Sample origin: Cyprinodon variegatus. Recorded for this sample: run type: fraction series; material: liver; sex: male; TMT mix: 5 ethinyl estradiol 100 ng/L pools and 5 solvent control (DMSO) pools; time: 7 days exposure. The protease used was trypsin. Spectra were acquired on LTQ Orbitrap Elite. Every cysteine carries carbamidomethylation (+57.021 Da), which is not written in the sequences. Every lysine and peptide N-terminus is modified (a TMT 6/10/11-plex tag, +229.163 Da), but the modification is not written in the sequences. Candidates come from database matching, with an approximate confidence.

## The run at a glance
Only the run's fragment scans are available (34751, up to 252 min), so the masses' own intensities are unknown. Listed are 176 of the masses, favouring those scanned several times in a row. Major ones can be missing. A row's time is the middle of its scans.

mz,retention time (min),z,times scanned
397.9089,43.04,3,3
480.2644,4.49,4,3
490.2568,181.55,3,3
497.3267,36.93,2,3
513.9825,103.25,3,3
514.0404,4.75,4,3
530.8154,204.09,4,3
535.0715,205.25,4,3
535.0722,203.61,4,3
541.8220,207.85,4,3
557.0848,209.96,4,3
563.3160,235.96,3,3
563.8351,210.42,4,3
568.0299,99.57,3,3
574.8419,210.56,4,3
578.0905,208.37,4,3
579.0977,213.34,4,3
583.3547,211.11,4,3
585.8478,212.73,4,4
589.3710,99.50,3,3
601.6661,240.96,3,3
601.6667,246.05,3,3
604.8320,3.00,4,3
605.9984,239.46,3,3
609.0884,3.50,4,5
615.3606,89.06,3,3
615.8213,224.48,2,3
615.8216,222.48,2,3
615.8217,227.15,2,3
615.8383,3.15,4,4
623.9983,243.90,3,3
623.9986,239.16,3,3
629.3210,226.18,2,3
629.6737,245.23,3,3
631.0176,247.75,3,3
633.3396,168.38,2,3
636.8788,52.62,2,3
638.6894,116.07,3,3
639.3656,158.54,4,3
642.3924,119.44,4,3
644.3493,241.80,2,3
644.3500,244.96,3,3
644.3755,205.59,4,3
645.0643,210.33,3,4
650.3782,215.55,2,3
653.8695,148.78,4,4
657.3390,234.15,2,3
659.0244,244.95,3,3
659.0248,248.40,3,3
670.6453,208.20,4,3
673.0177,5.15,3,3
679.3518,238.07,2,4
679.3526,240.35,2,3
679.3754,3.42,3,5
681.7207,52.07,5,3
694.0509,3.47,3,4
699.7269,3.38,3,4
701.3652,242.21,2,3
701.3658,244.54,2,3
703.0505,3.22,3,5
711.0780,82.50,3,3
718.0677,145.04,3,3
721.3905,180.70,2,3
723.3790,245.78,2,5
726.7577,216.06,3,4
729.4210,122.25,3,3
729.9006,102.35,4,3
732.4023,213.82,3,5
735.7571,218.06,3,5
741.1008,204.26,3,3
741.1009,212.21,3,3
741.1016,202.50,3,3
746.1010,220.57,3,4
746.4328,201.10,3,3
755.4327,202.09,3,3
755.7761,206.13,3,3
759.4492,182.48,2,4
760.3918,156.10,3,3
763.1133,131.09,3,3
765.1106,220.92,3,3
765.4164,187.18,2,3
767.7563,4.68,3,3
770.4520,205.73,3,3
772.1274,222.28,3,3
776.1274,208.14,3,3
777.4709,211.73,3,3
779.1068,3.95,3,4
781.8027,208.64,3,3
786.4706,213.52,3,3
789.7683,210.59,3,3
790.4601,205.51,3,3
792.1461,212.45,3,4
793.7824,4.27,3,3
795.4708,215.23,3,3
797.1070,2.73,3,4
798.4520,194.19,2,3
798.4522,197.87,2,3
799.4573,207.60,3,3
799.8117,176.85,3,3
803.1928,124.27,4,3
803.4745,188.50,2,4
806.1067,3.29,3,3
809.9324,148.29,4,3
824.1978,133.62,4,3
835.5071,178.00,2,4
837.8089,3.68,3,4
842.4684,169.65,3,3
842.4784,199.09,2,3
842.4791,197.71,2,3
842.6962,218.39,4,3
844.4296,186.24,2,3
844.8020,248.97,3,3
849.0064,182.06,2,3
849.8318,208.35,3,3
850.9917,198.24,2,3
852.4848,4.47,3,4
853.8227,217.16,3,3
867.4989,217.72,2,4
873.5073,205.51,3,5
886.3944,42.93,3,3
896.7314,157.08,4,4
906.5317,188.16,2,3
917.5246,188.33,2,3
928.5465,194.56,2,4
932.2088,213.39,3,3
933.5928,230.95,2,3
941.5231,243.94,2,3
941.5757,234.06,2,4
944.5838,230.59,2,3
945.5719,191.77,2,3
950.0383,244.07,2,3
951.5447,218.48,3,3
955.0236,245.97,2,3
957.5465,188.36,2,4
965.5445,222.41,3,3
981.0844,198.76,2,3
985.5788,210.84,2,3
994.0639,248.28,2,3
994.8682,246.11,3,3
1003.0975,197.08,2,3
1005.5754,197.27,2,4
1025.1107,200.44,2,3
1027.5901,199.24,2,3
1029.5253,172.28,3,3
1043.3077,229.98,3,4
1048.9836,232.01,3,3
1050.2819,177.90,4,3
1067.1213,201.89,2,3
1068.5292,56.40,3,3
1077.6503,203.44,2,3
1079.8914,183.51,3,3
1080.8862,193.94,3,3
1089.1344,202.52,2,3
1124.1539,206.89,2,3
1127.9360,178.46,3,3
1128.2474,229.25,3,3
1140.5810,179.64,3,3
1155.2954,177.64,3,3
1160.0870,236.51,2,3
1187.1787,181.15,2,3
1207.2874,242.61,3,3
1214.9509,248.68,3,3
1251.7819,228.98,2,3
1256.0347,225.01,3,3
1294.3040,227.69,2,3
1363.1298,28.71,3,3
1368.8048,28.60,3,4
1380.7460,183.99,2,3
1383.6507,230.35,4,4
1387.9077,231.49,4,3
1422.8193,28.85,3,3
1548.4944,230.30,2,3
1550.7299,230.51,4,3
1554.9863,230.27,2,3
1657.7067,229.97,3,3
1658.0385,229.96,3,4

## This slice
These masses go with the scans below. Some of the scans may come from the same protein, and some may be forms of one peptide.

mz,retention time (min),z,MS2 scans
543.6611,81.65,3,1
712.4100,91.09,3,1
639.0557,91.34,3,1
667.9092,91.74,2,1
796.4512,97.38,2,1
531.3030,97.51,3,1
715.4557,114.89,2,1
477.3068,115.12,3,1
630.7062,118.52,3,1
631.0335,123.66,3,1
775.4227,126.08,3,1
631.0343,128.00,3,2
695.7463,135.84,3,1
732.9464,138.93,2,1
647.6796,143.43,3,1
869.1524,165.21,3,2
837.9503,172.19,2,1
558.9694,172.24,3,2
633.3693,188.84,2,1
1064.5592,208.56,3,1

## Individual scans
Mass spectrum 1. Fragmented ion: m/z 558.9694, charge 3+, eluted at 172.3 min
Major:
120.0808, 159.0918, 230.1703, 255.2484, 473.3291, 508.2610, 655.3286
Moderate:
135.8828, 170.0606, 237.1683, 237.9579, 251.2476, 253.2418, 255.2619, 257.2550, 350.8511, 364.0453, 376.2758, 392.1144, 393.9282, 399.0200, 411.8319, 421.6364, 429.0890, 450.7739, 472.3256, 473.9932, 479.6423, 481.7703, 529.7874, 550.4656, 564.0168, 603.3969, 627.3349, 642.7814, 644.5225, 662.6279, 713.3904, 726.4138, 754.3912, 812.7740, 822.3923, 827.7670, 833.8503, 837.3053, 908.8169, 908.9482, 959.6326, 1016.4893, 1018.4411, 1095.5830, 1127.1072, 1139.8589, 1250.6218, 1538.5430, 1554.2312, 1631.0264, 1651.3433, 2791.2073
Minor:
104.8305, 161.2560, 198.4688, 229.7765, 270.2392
Interpreted peaks: 376.28 [y1 +K], 473.33 [y2 +P], 237.17 [y2++], 508.26 [b2 +YD], 655.33 [b3 +F], 754.39 [b4 +V], 1016.49 [b6 +FD], 627.33 [a3], 120.08 [Imm-F], 159.09 [Imm-W], 230.17 [whole tag]
Hits:
  YDFVFDWPK: 0.99

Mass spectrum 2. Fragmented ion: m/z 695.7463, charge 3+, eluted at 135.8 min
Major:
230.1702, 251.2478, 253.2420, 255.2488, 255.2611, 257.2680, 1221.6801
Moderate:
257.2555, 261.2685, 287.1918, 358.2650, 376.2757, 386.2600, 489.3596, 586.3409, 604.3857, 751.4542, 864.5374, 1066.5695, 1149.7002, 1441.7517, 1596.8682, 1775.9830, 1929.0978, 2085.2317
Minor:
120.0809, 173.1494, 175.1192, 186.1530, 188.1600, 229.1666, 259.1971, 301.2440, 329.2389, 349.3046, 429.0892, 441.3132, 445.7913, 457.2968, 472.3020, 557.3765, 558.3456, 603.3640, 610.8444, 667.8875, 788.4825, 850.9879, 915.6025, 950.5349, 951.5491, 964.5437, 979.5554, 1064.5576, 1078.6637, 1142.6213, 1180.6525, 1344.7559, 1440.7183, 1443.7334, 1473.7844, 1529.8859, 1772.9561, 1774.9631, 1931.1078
Interpreted peaks: 376.28 [y1 +K], 489.36 [y2 +L], 604.39 [y3 +D], 751.45 [y4 +F], 864.54 [y5 +I], 1142.62 [y7 +YD], 287.19 [b1 +G], 386.26 [b2 +V], 457.30 [b3 +A], 586.34 [b4 +E], 472.30 [b5++ +K], 1221.68 [b7 +YD], 667.89 [b8++ +I], 1596.87 [b10 +FD], 259.20 [a1], 358.27 [a2], 558.35 [a4], 120.08 [Imm-F], 230.17 [whole tag]
Hits:
  GVAEKYDIFDLK: 0.99

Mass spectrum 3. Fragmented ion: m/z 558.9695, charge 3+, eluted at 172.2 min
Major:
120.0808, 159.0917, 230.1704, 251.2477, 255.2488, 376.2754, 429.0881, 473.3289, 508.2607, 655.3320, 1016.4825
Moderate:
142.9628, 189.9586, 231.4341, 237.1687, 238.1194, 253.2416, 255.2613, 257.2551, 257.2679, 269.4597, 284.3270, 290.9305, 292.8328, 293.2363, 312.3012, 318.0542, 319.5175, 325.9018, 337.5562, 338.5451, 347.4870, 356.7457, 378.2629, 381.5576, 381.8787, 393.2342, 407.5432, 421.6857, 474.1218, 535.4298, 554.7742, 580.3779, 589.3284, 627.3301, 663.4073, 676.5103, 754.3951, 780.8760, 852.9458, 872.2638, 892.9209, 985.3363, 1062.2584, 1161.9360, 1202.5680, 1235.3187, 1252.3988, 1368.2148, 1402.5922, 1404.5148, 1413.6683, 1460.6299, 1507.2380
The same precursor as scan 1 and at about the same time. Shared peaks include scan 1's b2, b3, b4, b6, y1, y2 and y2++.
Interpreted peaks: 376.28 [y1 +K], 473.33 [y2 +P], 237.17 [y2++], 393.23 [b1 +Y], 508.26 [b2 +D], 655.33 [b3 +F], 754.40 [b4 +V], 1016.48 [b6 +FD], 1202.57 [b7 +W], 627.33 [a3], 120.08 [Imm-F], 159.09 [Imm-W], 230.17 [whole tag]
Hits:
  YDFVFDWPK: 0.99

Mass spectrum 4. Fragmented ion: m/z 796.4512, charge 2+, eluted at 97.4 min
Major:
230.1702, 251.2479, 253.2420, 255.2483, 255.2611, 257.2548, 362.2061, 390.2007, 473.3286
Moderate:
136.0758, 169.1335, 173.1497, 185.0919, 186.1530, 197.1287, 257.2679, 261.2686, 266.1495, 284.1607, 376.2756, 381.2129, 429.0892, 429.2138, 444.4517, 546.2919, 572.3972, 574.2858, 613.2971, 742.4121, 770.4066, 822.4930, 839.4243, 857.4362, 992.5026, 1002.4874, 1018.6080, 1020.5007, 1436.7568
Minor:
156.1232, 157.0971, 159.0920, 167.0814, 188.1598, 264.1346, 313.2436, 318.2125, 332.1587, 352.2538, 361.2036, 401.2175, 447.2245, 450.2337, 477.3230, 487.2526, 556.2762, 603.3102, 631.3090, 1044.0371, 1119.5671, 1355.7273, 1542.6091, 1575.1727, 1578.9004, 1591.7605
Interpreted peaks: 376.28 [y1 +K], 473.33 [y2 +P], 572.40 [y3 +V], 822.49 [y5 +SY], 1018.61 [y7 +PV], 390.20 [b1 +C], 487.25 [b2 +P], 574.29 [b3 +S], 770.41 [b5 +PV], 857.44 [b6 +S], 1020.50 [b7 +Y], 1119.57 [b8 +V], 556.28 [b3-H2O], 839.42 [b6-H2O], 1002.49 [b7-H2O], 362.21 [a1], 546.29 [a3], 742.41 [a5], 992.50 [a7], 266.15 [int. SPV-H2O], 284.16 [int. SPV], 381.21 [int. PSPV], 447.22 [int. PVSY], 631.31 [int. PSPVSY], 136.08 [Imm-Y], 230.17 [whole tag]
Hits:
  CPSPVSYVPK: 0.99

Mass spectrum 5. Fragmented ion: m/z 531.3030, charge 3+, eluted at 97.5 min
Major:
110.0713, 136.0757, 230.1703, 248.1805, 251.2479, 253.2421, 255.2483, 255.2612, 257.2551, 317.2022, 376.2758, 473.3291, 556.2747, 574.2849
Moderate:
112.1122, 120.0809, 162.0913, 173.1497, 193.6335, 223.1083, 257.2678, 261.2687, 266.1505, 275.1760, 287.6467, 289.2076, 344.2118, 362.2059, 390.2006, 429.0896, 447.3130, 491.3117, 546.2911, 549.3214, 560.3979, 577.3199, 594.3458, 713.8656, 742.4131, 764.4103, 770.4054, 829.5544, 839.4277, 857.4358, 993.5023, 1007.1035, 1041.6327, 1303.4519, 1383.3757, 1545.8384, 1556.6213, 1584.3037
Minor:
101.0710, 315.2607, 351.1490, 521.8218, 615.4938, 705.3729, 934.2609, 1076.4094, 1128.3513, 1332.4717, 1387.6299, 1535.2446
Same neutral mass as scan 4, in a different charge state and at about the same time. Shared peaks include that scan's b1, b3, b5, b6, y1 and y2.
Interpreted peaks: 376.28 [y1 +K], 473.33 [y2 +P], 390.20 [b1 +C], 574.28 [b3 +PS], 770.41 [b5 +PV], 857.44 [b6 +S], 556.27 [b3-H2O], 839.43 [b6-H2O], 362.21 [a1], 546.29 [a3], 742.41 [a5], 136.08 [Imm-Y], 230.17 [whole tag]
Hits:
  CPSPVSYVPK: 0.99

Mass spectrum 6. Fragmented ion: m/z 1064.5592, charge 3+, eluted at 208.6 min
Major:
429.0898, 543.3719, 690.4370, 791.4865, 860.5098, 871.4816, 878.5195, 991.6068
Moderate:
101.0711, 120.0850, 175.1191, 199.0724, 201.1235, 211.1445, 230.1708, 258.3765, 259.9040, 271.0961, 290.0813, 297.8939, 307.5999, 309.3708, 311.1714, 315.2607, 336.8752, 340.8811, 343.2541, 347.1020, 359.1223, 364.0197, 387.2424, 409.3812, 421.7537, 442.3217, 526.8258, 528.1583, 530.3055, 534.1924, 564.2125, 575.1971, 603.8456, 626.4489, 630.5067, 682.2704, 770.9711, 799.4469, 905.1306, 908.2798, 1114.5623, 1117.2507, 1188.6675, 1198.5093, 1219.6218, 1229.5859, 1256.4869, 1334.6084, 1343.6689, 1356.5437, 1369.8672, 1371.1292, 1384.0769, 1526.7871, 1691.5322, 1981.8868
Interpreted peaks: 175.12 [y1 +R], 530.31 [y4 +NQL], 871.48 [y7 +PLM], 1114.56 [y9 +NE], 1229.59 [y10 +D], 1526.79 [y13 +ALL], 343.25 [b1 +L], 442.32 [b2 +V], 543.37 [b3 +T], 690.44 [b4 +F], 791.49 [b5 +T], 878.52 [b6 +S], 991.61 [b7 +L], 860.51 [b6-H2O], 1188.67 [b9-H2O], 315.26 [a1], 201.12 [int. VT], 211.14 [int. PL], 290.08 [int. CE], 347.10 [int. GCE], 359.12 [int. DNE], 101.07 [Imm-Q], 230.17 [whole tag]
Hits:
  LVTFTSLQSLGCEALLDNEPLMNQLR: 0.99

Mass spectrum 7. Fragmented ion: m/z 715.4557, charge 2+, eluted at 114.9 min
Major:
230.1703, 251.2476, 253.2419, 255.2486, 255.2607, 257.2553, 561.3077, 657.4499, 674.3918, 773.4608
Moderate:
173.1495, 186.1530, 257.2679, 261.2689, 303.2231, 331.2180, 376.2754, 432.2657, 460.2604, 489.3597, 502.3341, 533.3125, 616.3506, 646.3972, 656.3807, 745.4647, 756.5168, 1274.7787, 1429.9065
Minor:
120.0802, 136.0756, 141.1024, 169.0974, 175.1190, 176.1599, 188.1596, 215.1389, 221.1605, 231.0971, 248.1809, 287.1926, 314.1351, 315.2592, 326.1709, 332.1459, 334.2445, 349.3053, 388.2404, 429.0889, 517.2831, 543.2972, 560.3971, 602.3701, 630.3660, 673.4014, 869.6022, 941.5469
Interpreted peaks: 376.28 [y1 +K], 489.36 [y2 +L], 560.40 [y3 +A], 657.45 [y4 +P], 756.52 [y5 +V], 869.60 [y6 +L], 331.22 [b1 +T], 460.26 [b2 +E], 561.31 [b3 +T], 674.39 [b4 +L], 773.46 [b5 +V], 941.55 [b7 +PA], 543.30 [b3-H2O], 656.38 [b4-H2O], 303.22 [a1], 432.27 [a2], 533.31 [a3], 646.40 [a4], 745.46 [a5], 1429.91 [p], 230.17 [whole tag]
Hits:
  TETLVPALK: 0.99

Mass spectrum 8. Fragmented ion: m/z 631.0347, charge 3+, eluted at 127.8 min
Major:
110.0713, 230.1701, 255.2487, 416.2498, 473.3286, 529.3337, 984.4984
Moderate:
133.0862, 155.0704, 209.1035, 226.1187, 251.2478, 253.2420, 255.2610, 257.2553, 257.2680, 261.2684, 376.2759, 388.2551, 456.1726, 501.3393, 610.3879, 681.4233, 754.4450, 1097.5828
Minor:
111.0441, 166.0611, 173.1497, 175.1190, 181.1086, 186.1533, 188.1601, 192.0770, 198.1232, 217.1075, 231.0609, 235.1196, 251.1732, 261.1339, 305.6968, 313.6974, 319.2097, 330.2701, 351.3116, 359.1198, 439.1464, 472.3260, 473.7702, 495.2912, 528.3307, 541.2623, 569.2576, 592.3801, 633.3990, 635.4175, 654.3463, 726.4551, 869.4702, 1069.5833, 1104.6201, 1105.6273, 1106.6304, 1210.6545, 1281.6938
Interpreted peaks: 376.28 [y1 +K], 473.33 [y2 +P], 610.39 [y3 +H], 305.70 [y3++], 681.42 [y4 +A], 416.25 [b1 +W], 529.33 [b2 +L], 754.45 [b4 +PQ], 869.47 [b5 +N[Deamidated]], 984.50 [b6 +D], 1097.58 [b7 +L], 1281.69 [b9 +LA], 592.38 [y3-H2O], 388.26 [a1], 501.34 [a2], 726.46 [a4], 1069.58 [a7], 181.11 [int. AH-CO], 198.12 [int. PQ-CO], 209.10 [int. AH], 226.12 [int. PQ], 231.06 [int. N[Deamidated]D], 235.12 [int. HP], 359.12 [int. QN[Deamidated]D], 456.17 [int. PQN[Deamidated]D], 569.26 [int. PQN[Deamidated]DL], 110.07 [Imm-H], 230.17 [whole tag]
Hits:
  WLPQN[Deamidated]DLLAHPK: 0.99

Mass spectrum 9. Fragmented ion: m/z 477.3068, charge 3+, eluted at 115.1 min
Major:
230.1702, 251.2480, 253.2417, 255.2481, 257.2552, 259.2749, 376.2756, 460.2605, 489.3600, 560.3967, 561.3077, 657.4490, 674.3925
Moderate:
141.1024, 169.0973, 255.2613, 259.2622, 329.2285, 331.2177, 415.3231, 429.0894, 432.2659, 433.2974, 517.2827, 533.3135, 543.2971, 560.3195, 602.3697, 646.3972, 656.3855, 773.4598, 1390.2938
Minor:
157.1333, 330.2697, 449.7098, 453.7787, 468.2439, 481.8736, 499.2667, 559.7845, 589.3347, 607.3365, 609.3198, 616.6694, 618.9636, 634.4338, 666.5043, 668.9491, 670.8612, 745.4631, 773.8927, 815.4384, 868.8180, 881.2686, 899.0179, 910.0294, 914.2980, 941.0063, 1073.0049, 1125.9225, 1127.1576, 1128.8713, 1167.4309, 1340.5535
Same neutral mass as scan 7, in a different charge state and at about the same time. The peaks in common include that scan's b2, b3, b4, b5, y1, y2, y3 and y4.
Interpreted peaks: 376.28 [y1 +K], 489.36 [y2 +L], 560.40 [y3 +A], 657.45 [y4 +P], 329.23 [y4++], 331.22 [b1 +T], 460.26 [b2 +E], 561.31 [b3 +T], 674.39 [b4 +L], 773.46 [b5 +V], 543.30 [b3-H2O], 656.39 [b4-H2O], 432.27 [a2], 533.31 [a3], 646.40 [a4], 745.46 [a5], 141.10 [int. PA-CO], 169.10 [int. PA], 230.17 [whole tag]
Hits:
  TETLVPALK: 0.99

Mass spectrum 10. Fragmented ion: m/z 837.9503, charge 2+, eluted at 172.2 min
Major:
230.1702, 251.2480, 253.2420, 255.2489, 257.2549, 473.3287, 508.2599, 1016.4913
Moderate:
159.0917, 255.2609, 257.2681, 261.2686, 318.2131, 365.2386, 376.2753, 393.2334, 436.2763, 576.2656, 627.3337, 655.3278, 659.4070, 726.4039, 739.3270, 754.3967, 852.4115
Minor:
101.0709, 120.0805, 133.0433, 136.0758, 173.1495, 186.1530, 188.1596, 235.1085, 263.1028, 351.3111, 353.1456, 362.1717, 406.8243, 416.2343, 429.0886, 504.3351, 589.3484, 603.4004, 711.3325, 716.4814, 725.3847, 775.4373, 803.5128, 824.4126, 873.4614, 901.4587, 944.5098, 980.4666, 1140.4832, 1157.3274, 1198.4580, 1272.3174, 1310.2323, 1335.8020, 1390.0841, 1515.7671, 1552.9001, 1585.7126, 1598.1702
Same neutral mass as scan 1, at another charge and at about the same time. Shared peaks include that scan's b2, b3, b4, b6, y1 and y2.
Interpreted peaks: 376.28 [y1 +K], 473.33 [y2 +P], 659.41 [y3 +W], 393.23 [b1 +Y], 508.26 [b2 +D], 655.33 [b3 +F], 754.40 [b4 +V], 901.46 [b5 +F], 1016.49 [b6 +D], 365.24 [a1], 627.33 [a3], 726.40 [a4], 362.17 [int. DFV], 120.08 [Imm-F], 136.08 [Imm-Y], 159.09 [Imm-W], 230.17 [whole tag]
Hits:
  YDFVFDWPK: 0.99

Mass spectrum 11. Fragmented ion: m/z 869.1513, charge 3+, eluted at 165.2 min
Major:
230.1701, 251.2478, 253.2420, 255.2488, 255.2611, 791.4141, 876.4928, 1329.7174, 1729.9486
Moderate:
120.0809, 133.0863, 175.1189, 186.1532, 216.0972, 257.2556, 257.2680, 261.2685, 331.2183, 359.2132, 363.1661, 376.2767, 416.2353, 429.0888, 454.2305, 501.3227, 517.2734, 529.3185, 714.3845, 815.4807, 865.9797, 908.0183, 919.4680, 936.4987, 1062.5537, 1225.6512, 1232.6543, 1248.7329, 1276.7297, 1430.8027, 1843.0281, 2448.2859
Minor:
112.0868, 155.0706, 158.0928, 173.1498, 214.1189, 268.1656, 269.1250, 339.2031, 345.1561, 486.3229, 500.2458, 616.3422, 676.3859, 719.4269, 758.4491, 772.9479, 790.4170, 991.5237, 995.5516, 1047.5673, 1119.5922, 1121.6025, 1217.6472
Interpreted peaks: 175.12 [y1 +R], 517.27 [y4 +NVE], 616.34 [y5 +V], 876.49 [y7 +LF], 991.52 [y8 +D], 1062.55 [y9 +A], 1232.65 [y11 +GL], 1329.72 [y12 +P], 908.02 [y14++ +QK], 359.21 [b1 +E], 416.24 [b2 +G], 529.32 [b3 +L], 676.39 [b4 +F], 791.41 [b5 +D], 919.47 [b6 +Q], 1276.73 [b7 +K], 1430.80 [b9 +PG], 1729.95 [b12 +LAD], 1843.03 [b13 +L], 995.55 [b14++ +F], 158.09 [y1-NH3], 500.25 [y4-NH3], 331.22 [a1], 501.32 [a3], 1248.73 [a7], 268.17 [int. PGL], 339.20 [int. PGLA], 454.23 [int. PGLAD], 112.09 [Imm-R-NH3], 120.08 [Imm-F], 230.17 [whole tag]
Hits:
  EGLFDQKPGLADLFVNVER: 0.99

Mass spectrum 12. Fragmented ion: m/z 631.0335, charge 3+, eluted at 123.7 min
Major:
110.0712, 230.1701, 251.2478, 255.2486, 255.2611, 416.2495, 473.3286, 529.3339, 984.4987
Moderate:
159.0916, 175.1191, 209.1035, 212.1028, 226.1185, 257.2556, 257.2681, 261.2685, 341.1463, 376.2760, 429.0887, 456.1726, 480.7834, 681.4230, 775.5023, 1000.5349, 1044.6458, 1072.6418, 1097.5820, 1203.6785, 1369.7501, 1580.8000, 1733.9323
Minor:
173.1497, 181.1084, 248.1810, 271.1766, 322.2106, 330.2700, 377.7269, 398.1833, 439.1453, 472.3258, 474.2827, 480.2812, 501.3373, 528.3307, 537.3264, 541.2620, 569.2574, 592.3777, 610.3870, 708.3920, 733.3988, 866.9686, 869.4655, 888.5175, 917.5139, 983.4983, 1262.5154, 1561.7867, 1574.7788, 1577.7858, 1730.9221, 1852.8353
The same precursor as scan 8, but 4 min earlier. Recurring here: that scan's b2, b5, b6, b7, y1, y2, y3 and y4.
Interpreted peaks: 376.28 [y1 +K], 473.33 [y2 +P], 610.39 [y3 +H], 681.42 [y4 +A], 416.25 [b1 +W], 529.33 [b2 +L], 869.47 [b5 +PQN[Deamidated]], 984.50 [b6 +D], 1097.58 [b7 +L], 592.38 [y3-H2O], 501.34 [a2], 181.11 [int. AH-CO], 209.10 [int. AH], 226.12 [int. PQ], 341.15 [int. PQN[Deamidated]], 456.17 [int. PQN[Deamidated]D], 569.26 [int. PQN[Deamidated]DL], 110.07 [Imm-H], 159.09 [Imm-W], 230.17 [whole tag]
Hits:
  WLPQN[Deamidated]DLLAHPK: 0.95

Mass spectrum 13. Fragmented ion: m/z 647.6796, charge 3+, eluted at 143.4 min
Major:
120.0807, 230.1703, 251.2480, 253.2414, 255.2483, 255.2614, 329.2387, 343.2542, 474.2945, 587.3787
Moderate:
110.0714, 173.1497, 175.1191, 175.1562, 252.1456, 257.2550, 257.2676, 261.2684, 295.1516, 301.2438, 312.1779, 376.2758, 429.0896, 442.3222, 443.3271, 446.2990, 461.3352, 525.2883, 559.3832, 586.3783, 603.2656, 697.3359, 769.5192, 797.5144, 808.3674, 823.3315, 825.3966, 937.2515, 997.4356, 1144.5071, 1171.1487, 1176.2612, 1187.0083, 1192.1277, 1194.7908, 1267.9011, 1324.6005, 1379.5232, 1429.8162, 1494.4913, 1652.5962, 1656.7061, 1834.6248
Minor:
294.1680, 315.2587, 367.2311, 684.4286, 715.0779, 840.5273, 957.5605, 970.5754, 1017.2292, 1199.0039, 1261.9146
Interpreted peaks: 175.12 [y1 +R], 312.18 [y2 +H], 525.29 [y4 +NV], 697.34 [y6 +GD], 825.40 [y7 +Q], 997.44 [y9 +GD], 1144.51 [y10 +F], 343.25 [b1 +L], 474.29 [b2 +M], 587.38 [b3 +L], 684.43 [b4 +P], 797.51 [b5 +L], 294.17 [y2-H2O], 295.15 [y2-NH3], 808.37 [y7-NH3], 315.26 [a1], 446.30 [a2], 559.38 [a3], 769.52 [a5], 110.07 [Imm-H], 120.08 [Imm-F], 230.17 [whole tag]
Hits:
  LMLPLFGDQGDNVHR: 0.99

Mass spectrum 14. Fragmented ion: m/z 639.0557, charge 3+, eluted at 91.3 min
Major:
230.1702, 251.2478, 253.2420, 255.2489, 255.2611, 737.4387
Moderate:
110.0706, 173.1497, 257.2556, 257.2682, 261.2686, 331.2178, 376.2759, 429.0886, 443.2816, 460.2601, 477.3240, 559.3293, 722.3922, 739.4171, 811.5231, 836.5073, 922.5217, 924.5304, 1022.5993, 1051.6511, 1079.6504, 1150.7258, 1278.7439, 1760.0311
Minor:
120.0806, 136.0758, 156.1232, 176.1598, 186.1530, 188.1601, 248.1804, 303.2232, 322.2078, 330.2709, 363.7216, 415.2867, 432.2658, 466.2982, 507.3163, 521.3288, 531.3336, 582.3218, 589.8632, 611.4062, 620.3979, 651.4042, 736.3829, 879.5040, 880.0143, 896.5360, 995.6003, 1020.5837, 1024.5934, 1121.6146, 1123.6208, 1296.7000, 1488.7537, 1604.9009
Interpreted peaks: 376.28 [y1 +K], 477.32 [y2 +T], 737.44 [y4 +PY], 836.51 [y5 +V], 331.22 [b1 +T], 460.26 [b2 +E], 559.33 [b3 +V], 722.39 [b4 +Y], 1079.65 [b5 +K], 589.86 [b6++ +V], 303.22 [a1], 432.27 [a2], 531.33 [a3], 1051.65 [a5], 136.08 [Imm-Y], 230.17 [whole tag]
Hits:
  TEVYKVPYTK: 0.99

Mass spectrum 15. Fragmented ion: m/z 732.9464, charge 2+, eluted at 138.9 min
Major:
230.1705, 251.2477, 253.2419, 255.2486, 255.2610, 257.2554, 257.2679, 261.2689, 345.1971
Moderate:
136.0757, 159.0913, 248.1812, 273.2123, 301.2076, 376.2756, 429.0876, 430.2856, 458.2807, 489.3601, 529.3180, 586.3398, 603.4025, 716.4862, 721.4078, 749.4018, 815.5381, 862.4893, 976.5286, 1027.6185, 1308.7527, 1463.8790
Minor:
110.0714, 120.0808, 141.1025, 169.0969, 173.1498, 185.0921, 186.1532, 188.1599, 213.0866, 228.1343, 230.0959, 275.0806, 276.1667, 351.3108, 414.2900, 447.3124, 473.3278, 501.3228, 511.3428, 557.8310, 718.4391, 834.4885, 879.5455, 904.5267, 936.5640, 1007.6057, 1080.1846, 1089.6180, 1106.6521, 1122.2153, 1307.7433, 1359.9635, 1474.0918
Interpreted peaks: 376.28 [y1 +K], 489.36 [y2 +L], 603.40 [y3 +N], 716.49 [y4 +L], 879.55 [y5 +Y], 936.56 [y6 +G], 1007.61 [y7 +A], 345.20 [b1 +D], 458.28 [b2 +L], 529.32 [b3 +A], 586.34 [b4 +G], 749.40 [b5 +Y], 862.49 [b6 +L], 976.53 [b7 +N], 1089.62 [b8 +L], 430.29 [a2], 501.32 [a3], 721.41 [a5], 834.49 [a6], 136.08 [Imm-Y], 230.17 [whole tag]
Hits:
  DLAGYLNLK: 0.99

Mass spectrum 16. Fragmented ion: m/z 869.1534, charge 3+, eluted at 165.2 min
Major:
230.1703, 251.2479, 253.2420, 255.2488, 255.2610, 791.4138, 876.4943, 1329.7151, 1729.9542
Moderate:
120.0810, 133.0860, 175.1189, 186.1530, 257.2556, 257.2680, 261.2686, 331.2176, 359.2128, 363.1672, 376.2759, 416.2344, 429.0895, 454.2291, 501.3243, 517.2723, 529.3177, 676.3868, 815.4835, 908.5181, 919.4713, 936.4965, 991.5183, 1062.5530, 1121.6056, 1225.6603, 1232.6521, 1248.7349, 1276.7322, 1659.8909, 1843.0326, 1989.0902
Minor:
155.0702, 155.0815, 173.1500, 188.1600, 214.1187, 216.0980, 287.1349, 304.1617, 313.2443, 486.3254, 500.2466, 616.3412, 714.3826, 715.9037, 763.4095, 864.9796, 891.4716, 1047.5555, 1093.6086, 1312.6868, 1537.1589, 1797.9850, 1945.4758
Same precursor as scan 11 and at about the same time. Recurring here: that scan's y1, y4, y5, y7, y8, y9, y11 and y12.
Interpreted peaks: 175.12 [y1 +R], 304.16 [y2 +E], 517.27 [y4 +NV], 616.34 [y5 +V], 763.41 [y6 +F], 876.49 [y7 +L], 991.52 [y8 +D], 1062.55 [y9 +A], 1232.65 [y11 +GL], 1329.72 [y12 +P], 359.21 [b1 +E], 416.23 [b2 +G], 529.32 [b3 +L], 676.39 [b4 +F], 791.41 [b5 +D], 919.47 [b6 +Q], 1276.73 [b7 +K], 715.90 [b9++ +PG], 1729.95 [b12 +LAD], 1843.03 [b13 +L], 287.13 [y2-NH3], 500.25 [y4-NH3], 1312.69 [y12-NH3], 331.22 [a1], 501.32 [a3], 891.47 [a6], 1248.73 [a7], 454.23 [int. PGLAD], 120.08 [Imm-F], 230.17 [whole tag]
Hits:
  EGLFDQKPGLADLFVNVER: 0.99

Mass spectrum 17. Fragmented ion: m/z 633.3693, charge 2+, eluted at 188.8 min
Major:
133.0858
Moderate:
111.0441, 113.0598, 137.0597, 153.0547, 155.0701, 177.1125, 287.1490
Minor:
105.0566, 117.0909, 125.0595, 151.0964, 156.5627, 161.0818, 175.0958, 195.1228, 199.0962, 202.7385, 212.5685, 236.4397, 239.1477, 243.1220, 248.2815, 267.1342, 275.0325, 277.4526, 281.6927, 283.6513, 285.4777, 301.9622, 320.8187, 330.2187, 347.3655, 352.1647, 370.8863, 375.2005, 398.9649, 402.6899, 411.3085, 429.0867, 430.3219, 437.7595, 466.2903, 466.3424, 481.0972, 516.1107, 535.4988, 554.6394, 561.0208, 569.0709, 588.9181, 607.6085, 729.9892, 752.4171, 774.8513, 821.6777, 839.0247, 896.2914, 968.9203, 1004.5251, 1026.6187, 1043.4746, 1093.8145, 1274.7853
Interpreted peaks: no ion series assigned
Hits: unidentified

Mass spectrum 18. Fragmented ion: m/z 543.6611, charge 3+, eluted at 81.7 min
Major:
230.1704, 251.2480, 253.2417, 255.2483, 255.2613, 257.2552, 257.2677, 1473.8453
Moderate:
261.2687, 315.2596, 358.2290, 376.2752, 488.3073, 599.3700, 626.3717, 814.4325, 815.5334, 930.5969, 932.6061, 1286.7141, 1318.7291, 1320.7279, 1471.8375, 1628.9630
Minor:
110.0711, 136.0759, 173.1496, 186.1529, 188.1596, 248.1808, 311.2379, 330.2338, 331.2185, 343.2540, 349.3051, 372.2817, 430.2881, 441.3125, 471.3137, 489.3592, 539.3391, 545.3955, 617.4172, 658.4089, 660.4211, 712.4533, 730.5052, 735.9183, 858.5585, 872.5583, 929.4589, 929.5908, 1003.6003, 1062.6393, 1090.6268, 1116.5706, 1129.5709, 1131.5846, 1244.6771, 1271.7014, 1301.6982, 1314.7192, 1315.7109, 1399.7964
Interpreted peaks: 376.28 [y1 +K], 539.34 [y2 +Y], 626.37 [y3 +S], 814.43 [y5 +GM], 929.46 [y6 +D], 1286.71 [y7 +K], 343.25 [b1 +I], 815.53 [b3 +KD], 872.56 [b4 +G], 1003.60 [b5 +M], 1090.63 [b6 +S], 315.26 [a1], 1062.64 [a6], 1628.96 [p], 136.08 [Imm-Y], 230.17 [whole tag]
Hits:
  IKDGMSYK: 0.90

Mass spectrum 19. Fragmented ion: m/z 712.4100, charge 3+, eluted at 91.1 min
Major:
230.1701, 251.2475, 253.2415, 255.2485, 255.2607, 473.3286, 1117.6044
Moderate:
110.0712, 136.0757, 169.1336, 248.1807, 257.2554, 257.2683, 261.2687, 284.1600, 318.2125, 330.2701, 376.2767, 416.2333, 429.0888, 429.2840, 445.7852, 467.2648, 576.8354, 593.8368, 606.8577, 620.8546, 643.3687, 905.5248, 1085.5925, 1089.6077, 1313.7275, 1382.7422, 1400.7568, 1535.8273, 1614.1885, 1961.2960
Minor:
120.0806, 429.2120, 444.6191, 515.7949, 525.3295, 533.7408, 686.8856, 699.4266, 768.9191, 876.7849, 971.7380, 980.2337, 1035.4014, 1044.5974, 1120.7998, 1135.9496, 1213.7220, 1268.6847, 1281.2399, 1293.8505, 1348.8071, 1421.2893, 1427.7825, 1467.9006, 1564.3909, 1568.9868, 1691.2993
Compared with scan 4, this peptide measures about 543.32 Da heavier. Shared peaks include that scan's y1 and y2. Moved by the same mass: that scan's b3 to 1117.60 (b6 here), b5 to 1313.73 (b8 here), b6 to 1400.76 (b9 here).
Interpreted peaks: 376.28 [y1 +K], 473.33 [y2 +P], 416.23 [b2 +AN[Deamidated]], 467.26 [b4++ +KC], 515.79 [b5++ +P], 1117.60 [b6 +S], 1313.73 [b8 +PV], 1400.76 [b9 +S], 1382.74 [b9-H2O], 1089.61 [a6], 284.16 [int. SPV], 136.08 [Imm-Y], 230.17 [whole tag]
Hits:
  AN[Deamidated]KCPSPVSYVPK: 0.98

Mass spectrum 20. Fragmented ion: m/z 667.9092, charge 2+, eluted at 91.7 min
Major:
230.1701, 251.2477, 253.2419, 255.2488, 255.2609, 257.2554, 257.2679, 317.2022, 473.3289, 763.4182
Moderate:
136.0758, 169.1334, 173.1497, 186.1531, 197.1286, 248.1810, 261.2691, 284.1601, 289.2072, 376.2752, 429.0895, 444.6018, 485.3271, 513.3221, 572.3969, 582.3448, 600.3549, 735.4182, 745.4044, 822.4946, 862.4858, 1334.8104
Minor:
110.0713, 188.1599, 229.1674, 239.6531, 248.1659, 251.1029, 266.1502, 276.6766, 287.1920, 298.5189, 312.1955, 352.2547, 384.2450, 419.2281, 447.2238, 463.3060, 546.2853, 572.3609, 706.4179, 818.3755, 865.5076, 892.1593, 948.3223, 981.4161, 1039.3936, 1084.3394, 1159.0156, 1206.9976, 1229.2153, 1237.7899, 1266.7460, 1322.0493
Relative to scan 5, the neutral mass is about 257.08 Da lighter. Shared peaks include scan 5's y1 and y2. Shifted by that mass: that scan's b3 to 317.20 (b1 here), b5 to 513.32 (b3 here), b6 to 600.35 (b4 here).
Interpreted peaks: 376.28 [y1 +K], 473.33 [y2 +P], 572.40 [y3 +V], 822.49 [y5 +SY], 317.20 [b1 +S], 513.32 [b3 +PV], 600.35 [b4 +S], 763.42 [b5 +Y], 862.49 [b6 +V], 582.34 [b4-H2O], 745.40 [b5-H2O], 289.21 [a1], 485.33 [a3], 572.36 [a4], 735.42 [a5], 1334.81 [p], 266.15 [int. PVS-H2O], 284.16 [int. PVS], 447.22 [int. PVSY], 136.08 [Imm-Y], 230.17 [whole tag]
Hits:
  SPVSYVPK: 0.99

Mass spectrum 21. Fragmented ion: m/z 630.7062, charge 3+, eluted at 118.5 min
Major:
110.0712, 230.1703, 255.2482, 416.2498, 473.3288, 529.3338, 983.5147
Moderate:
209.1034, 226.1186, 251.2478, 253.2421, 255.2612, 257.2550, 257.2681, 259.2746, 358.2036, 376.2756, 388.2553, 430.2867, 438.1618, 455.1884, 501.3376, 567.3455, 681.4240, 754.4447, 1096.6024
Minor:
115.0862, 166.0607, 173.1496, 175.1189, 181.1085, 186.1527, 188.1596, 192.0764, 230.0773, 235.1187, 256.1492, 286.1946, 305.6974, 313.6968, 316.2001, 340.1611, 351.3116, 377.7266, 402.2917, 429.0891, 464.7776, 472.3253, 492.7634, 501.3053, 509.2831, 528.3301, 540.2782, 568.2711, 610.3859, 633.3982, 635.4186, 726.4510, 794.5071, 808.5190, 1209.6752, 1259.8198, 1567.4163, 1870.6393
Compared with scan 12, this peptide measures about 0.98 Da lighter. Shared peaks include that scan's b1, b2, y1, y2, y3 and y4. Shifted by that mass: scan 12's b6 to 983.51, b7 to 1096.60.
Interpreted peaks: 376.28 [y1 +K], 473.33 [y2 +P], 610.39 [y3 +H], 305.70 [y3++], 681.42 [y4 +A], 794.51 [y5 +L], 416.25 [b1 +W], 529.33 [b2 +L], 754.44 [b4 +PQ], 983.51 [b6 +ND], 1096.60 [b7 +L], 1209.68 [b8 +L], 388.26 [a1], 501.34 [a2], 726.45 [a4], 181.11 [int. AH-CO], 209.10 [int. AH], 226.12 [int. PQ], 230.08 [int. ND], 235.12 [int. HP], 340.16 [int. PQN], 455.19 [int. PQND], 568.27 [int. PQNDL], 110.07 [Imm-H], 230.17 [whole tag]
Hits:
  WLPQNDLLAHPK: 0.99

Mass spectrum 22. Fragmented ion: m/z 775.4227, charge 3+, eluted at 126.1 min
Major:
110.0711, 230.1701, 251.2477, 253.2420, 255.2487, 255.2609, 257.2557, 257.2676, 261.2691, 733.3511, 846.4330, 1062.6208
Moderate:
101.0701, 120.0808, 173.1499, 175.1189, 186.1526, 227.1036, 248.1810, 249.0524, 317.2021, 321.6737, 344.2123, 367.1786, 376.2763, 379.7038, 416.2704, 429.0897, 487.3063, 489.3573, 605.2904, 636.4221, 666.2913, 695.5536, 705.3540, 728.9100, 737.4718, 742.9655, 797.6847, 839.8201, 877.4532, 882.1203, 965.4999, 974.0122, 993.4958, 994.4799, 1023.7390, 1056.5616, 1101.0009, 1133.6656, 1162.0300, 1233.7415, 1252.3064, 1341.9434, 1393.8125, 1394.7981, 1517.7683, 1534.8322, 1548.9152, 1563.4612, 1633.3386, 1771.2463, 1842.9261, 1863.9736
Interpreted peaks: 376.28 [y1 +K], 489.36 [y2 +L], 636.42 [y3 +F], 737.47 [y4 +T], 344.21 [b1 +N], 605.29 [b3 +TC], 733.35 [b4 +Q], 846.43 [b5 +L], 993.50 [b6 +F], 705.35 [a4], 965.50 [a6], 101.07 [Imm-Q], 110.07 [Imm-H], 120.08 [Imm-F], 230.17 [whole tag]
Hits:
  NTCQLFIQTDHTFLK: 0.99

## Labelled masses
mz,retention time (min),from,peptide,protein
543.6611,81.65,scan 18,IKDGMSYK,UDP-glucuronosyltransferase (A0A3Q2DCU6)
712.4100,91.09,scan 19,AN[Deamidated]KCPSPVSYVPK,UDP-glucuronosyltransferase (A0A3Q2DCU6)
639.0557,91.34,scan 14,TEVYKVPYTK,UDP-glucuronosyltransferase (A0A3Q2DCU6)
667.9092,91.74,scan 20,SPVSYVPK,UDP-glucuronosyltransferase (A0A3Q2DCU6)
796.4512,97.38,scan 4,CPSPVSYVPK,UDP-glucuronosyltransferase (A0A3Q2DCU6)
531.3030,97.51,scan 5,CPSPVSYVPK,UDP-glucuronosyltransferase (A0A3Q2DCU6)
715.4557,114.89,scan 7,TETLVPALK,UDP-glucuronosyltransferase (A0A3Q2DCU6)
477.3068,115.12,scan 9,TETLVPALK,UDP-glucuronosyltransferase (A0A3Q2DCU6)
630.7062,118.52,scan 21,WLPQNDLLAHPK,UDP-glucuronosyltransferase (A0A3Q2DCU6)
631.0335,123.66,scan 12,WLPQN[Deamidated]DLLAHPK,UDP-glucuronosyltransferase (A0A3Q2DCU6)
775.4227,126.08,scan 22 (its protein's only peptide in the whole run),NTCQLFIQTDHTFLK,Disintegrin and metalloproteinase domain-containing protein 10 (A0A3Q2CHF4) (rests on one peptide)
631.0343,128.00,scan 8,WLPQN[Deamidated]DLLAHPK,UDP-glucuronosyltransferase (A0A3Q2DCU6)
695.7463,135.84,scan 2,GVAEKYDIFDLK,UDP-glucuronosyltransferase (A0A3Q2DCU6)
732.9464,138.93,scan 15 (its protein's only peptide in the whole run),DLAGYLNLK,Transmembrane protein 214 (A0A3Q2DH80) (rests on one peptide)
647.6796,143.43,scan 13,LMLPLFGDQGDNVHR,UDP-glucuronosyltransferase (A0A3Q2DCU6)
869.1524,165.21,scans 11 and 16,EGLFDQKPGLADLFVNVER,UDP-glucuronosyltransferase (A0A3Q2DCU6)
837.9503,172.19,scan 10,YDFVFDWPK,UDP-glucuronosyltransferase (A0A3Q2DCU6)
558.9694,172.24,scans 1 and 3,YDFVFDWPK,UDP-glucuronosyltransferase (A0A3Q2DCU6)
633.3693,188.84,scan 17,unassigned,-
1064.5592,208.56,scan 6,LVTFTSLQSLGCEALLDNEPLMNQLR,UDP-glucuronosyltransferase (A0A3Q2DCU6)

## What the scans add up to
- Scans 1, 2, 3, 4, 5, 6, 7, 8, 9, 10, 11, 12, 13, 14, 16, 18, 19, 20 and 21: 12 peptides of UDP-glucuronosyltransferase (A0A3Q2DCU6). These scans cover residues 75-84, 96-140, 182-194, 237-244, 257-265, 353-364, 388-402 and 407-427 of its 527 residues.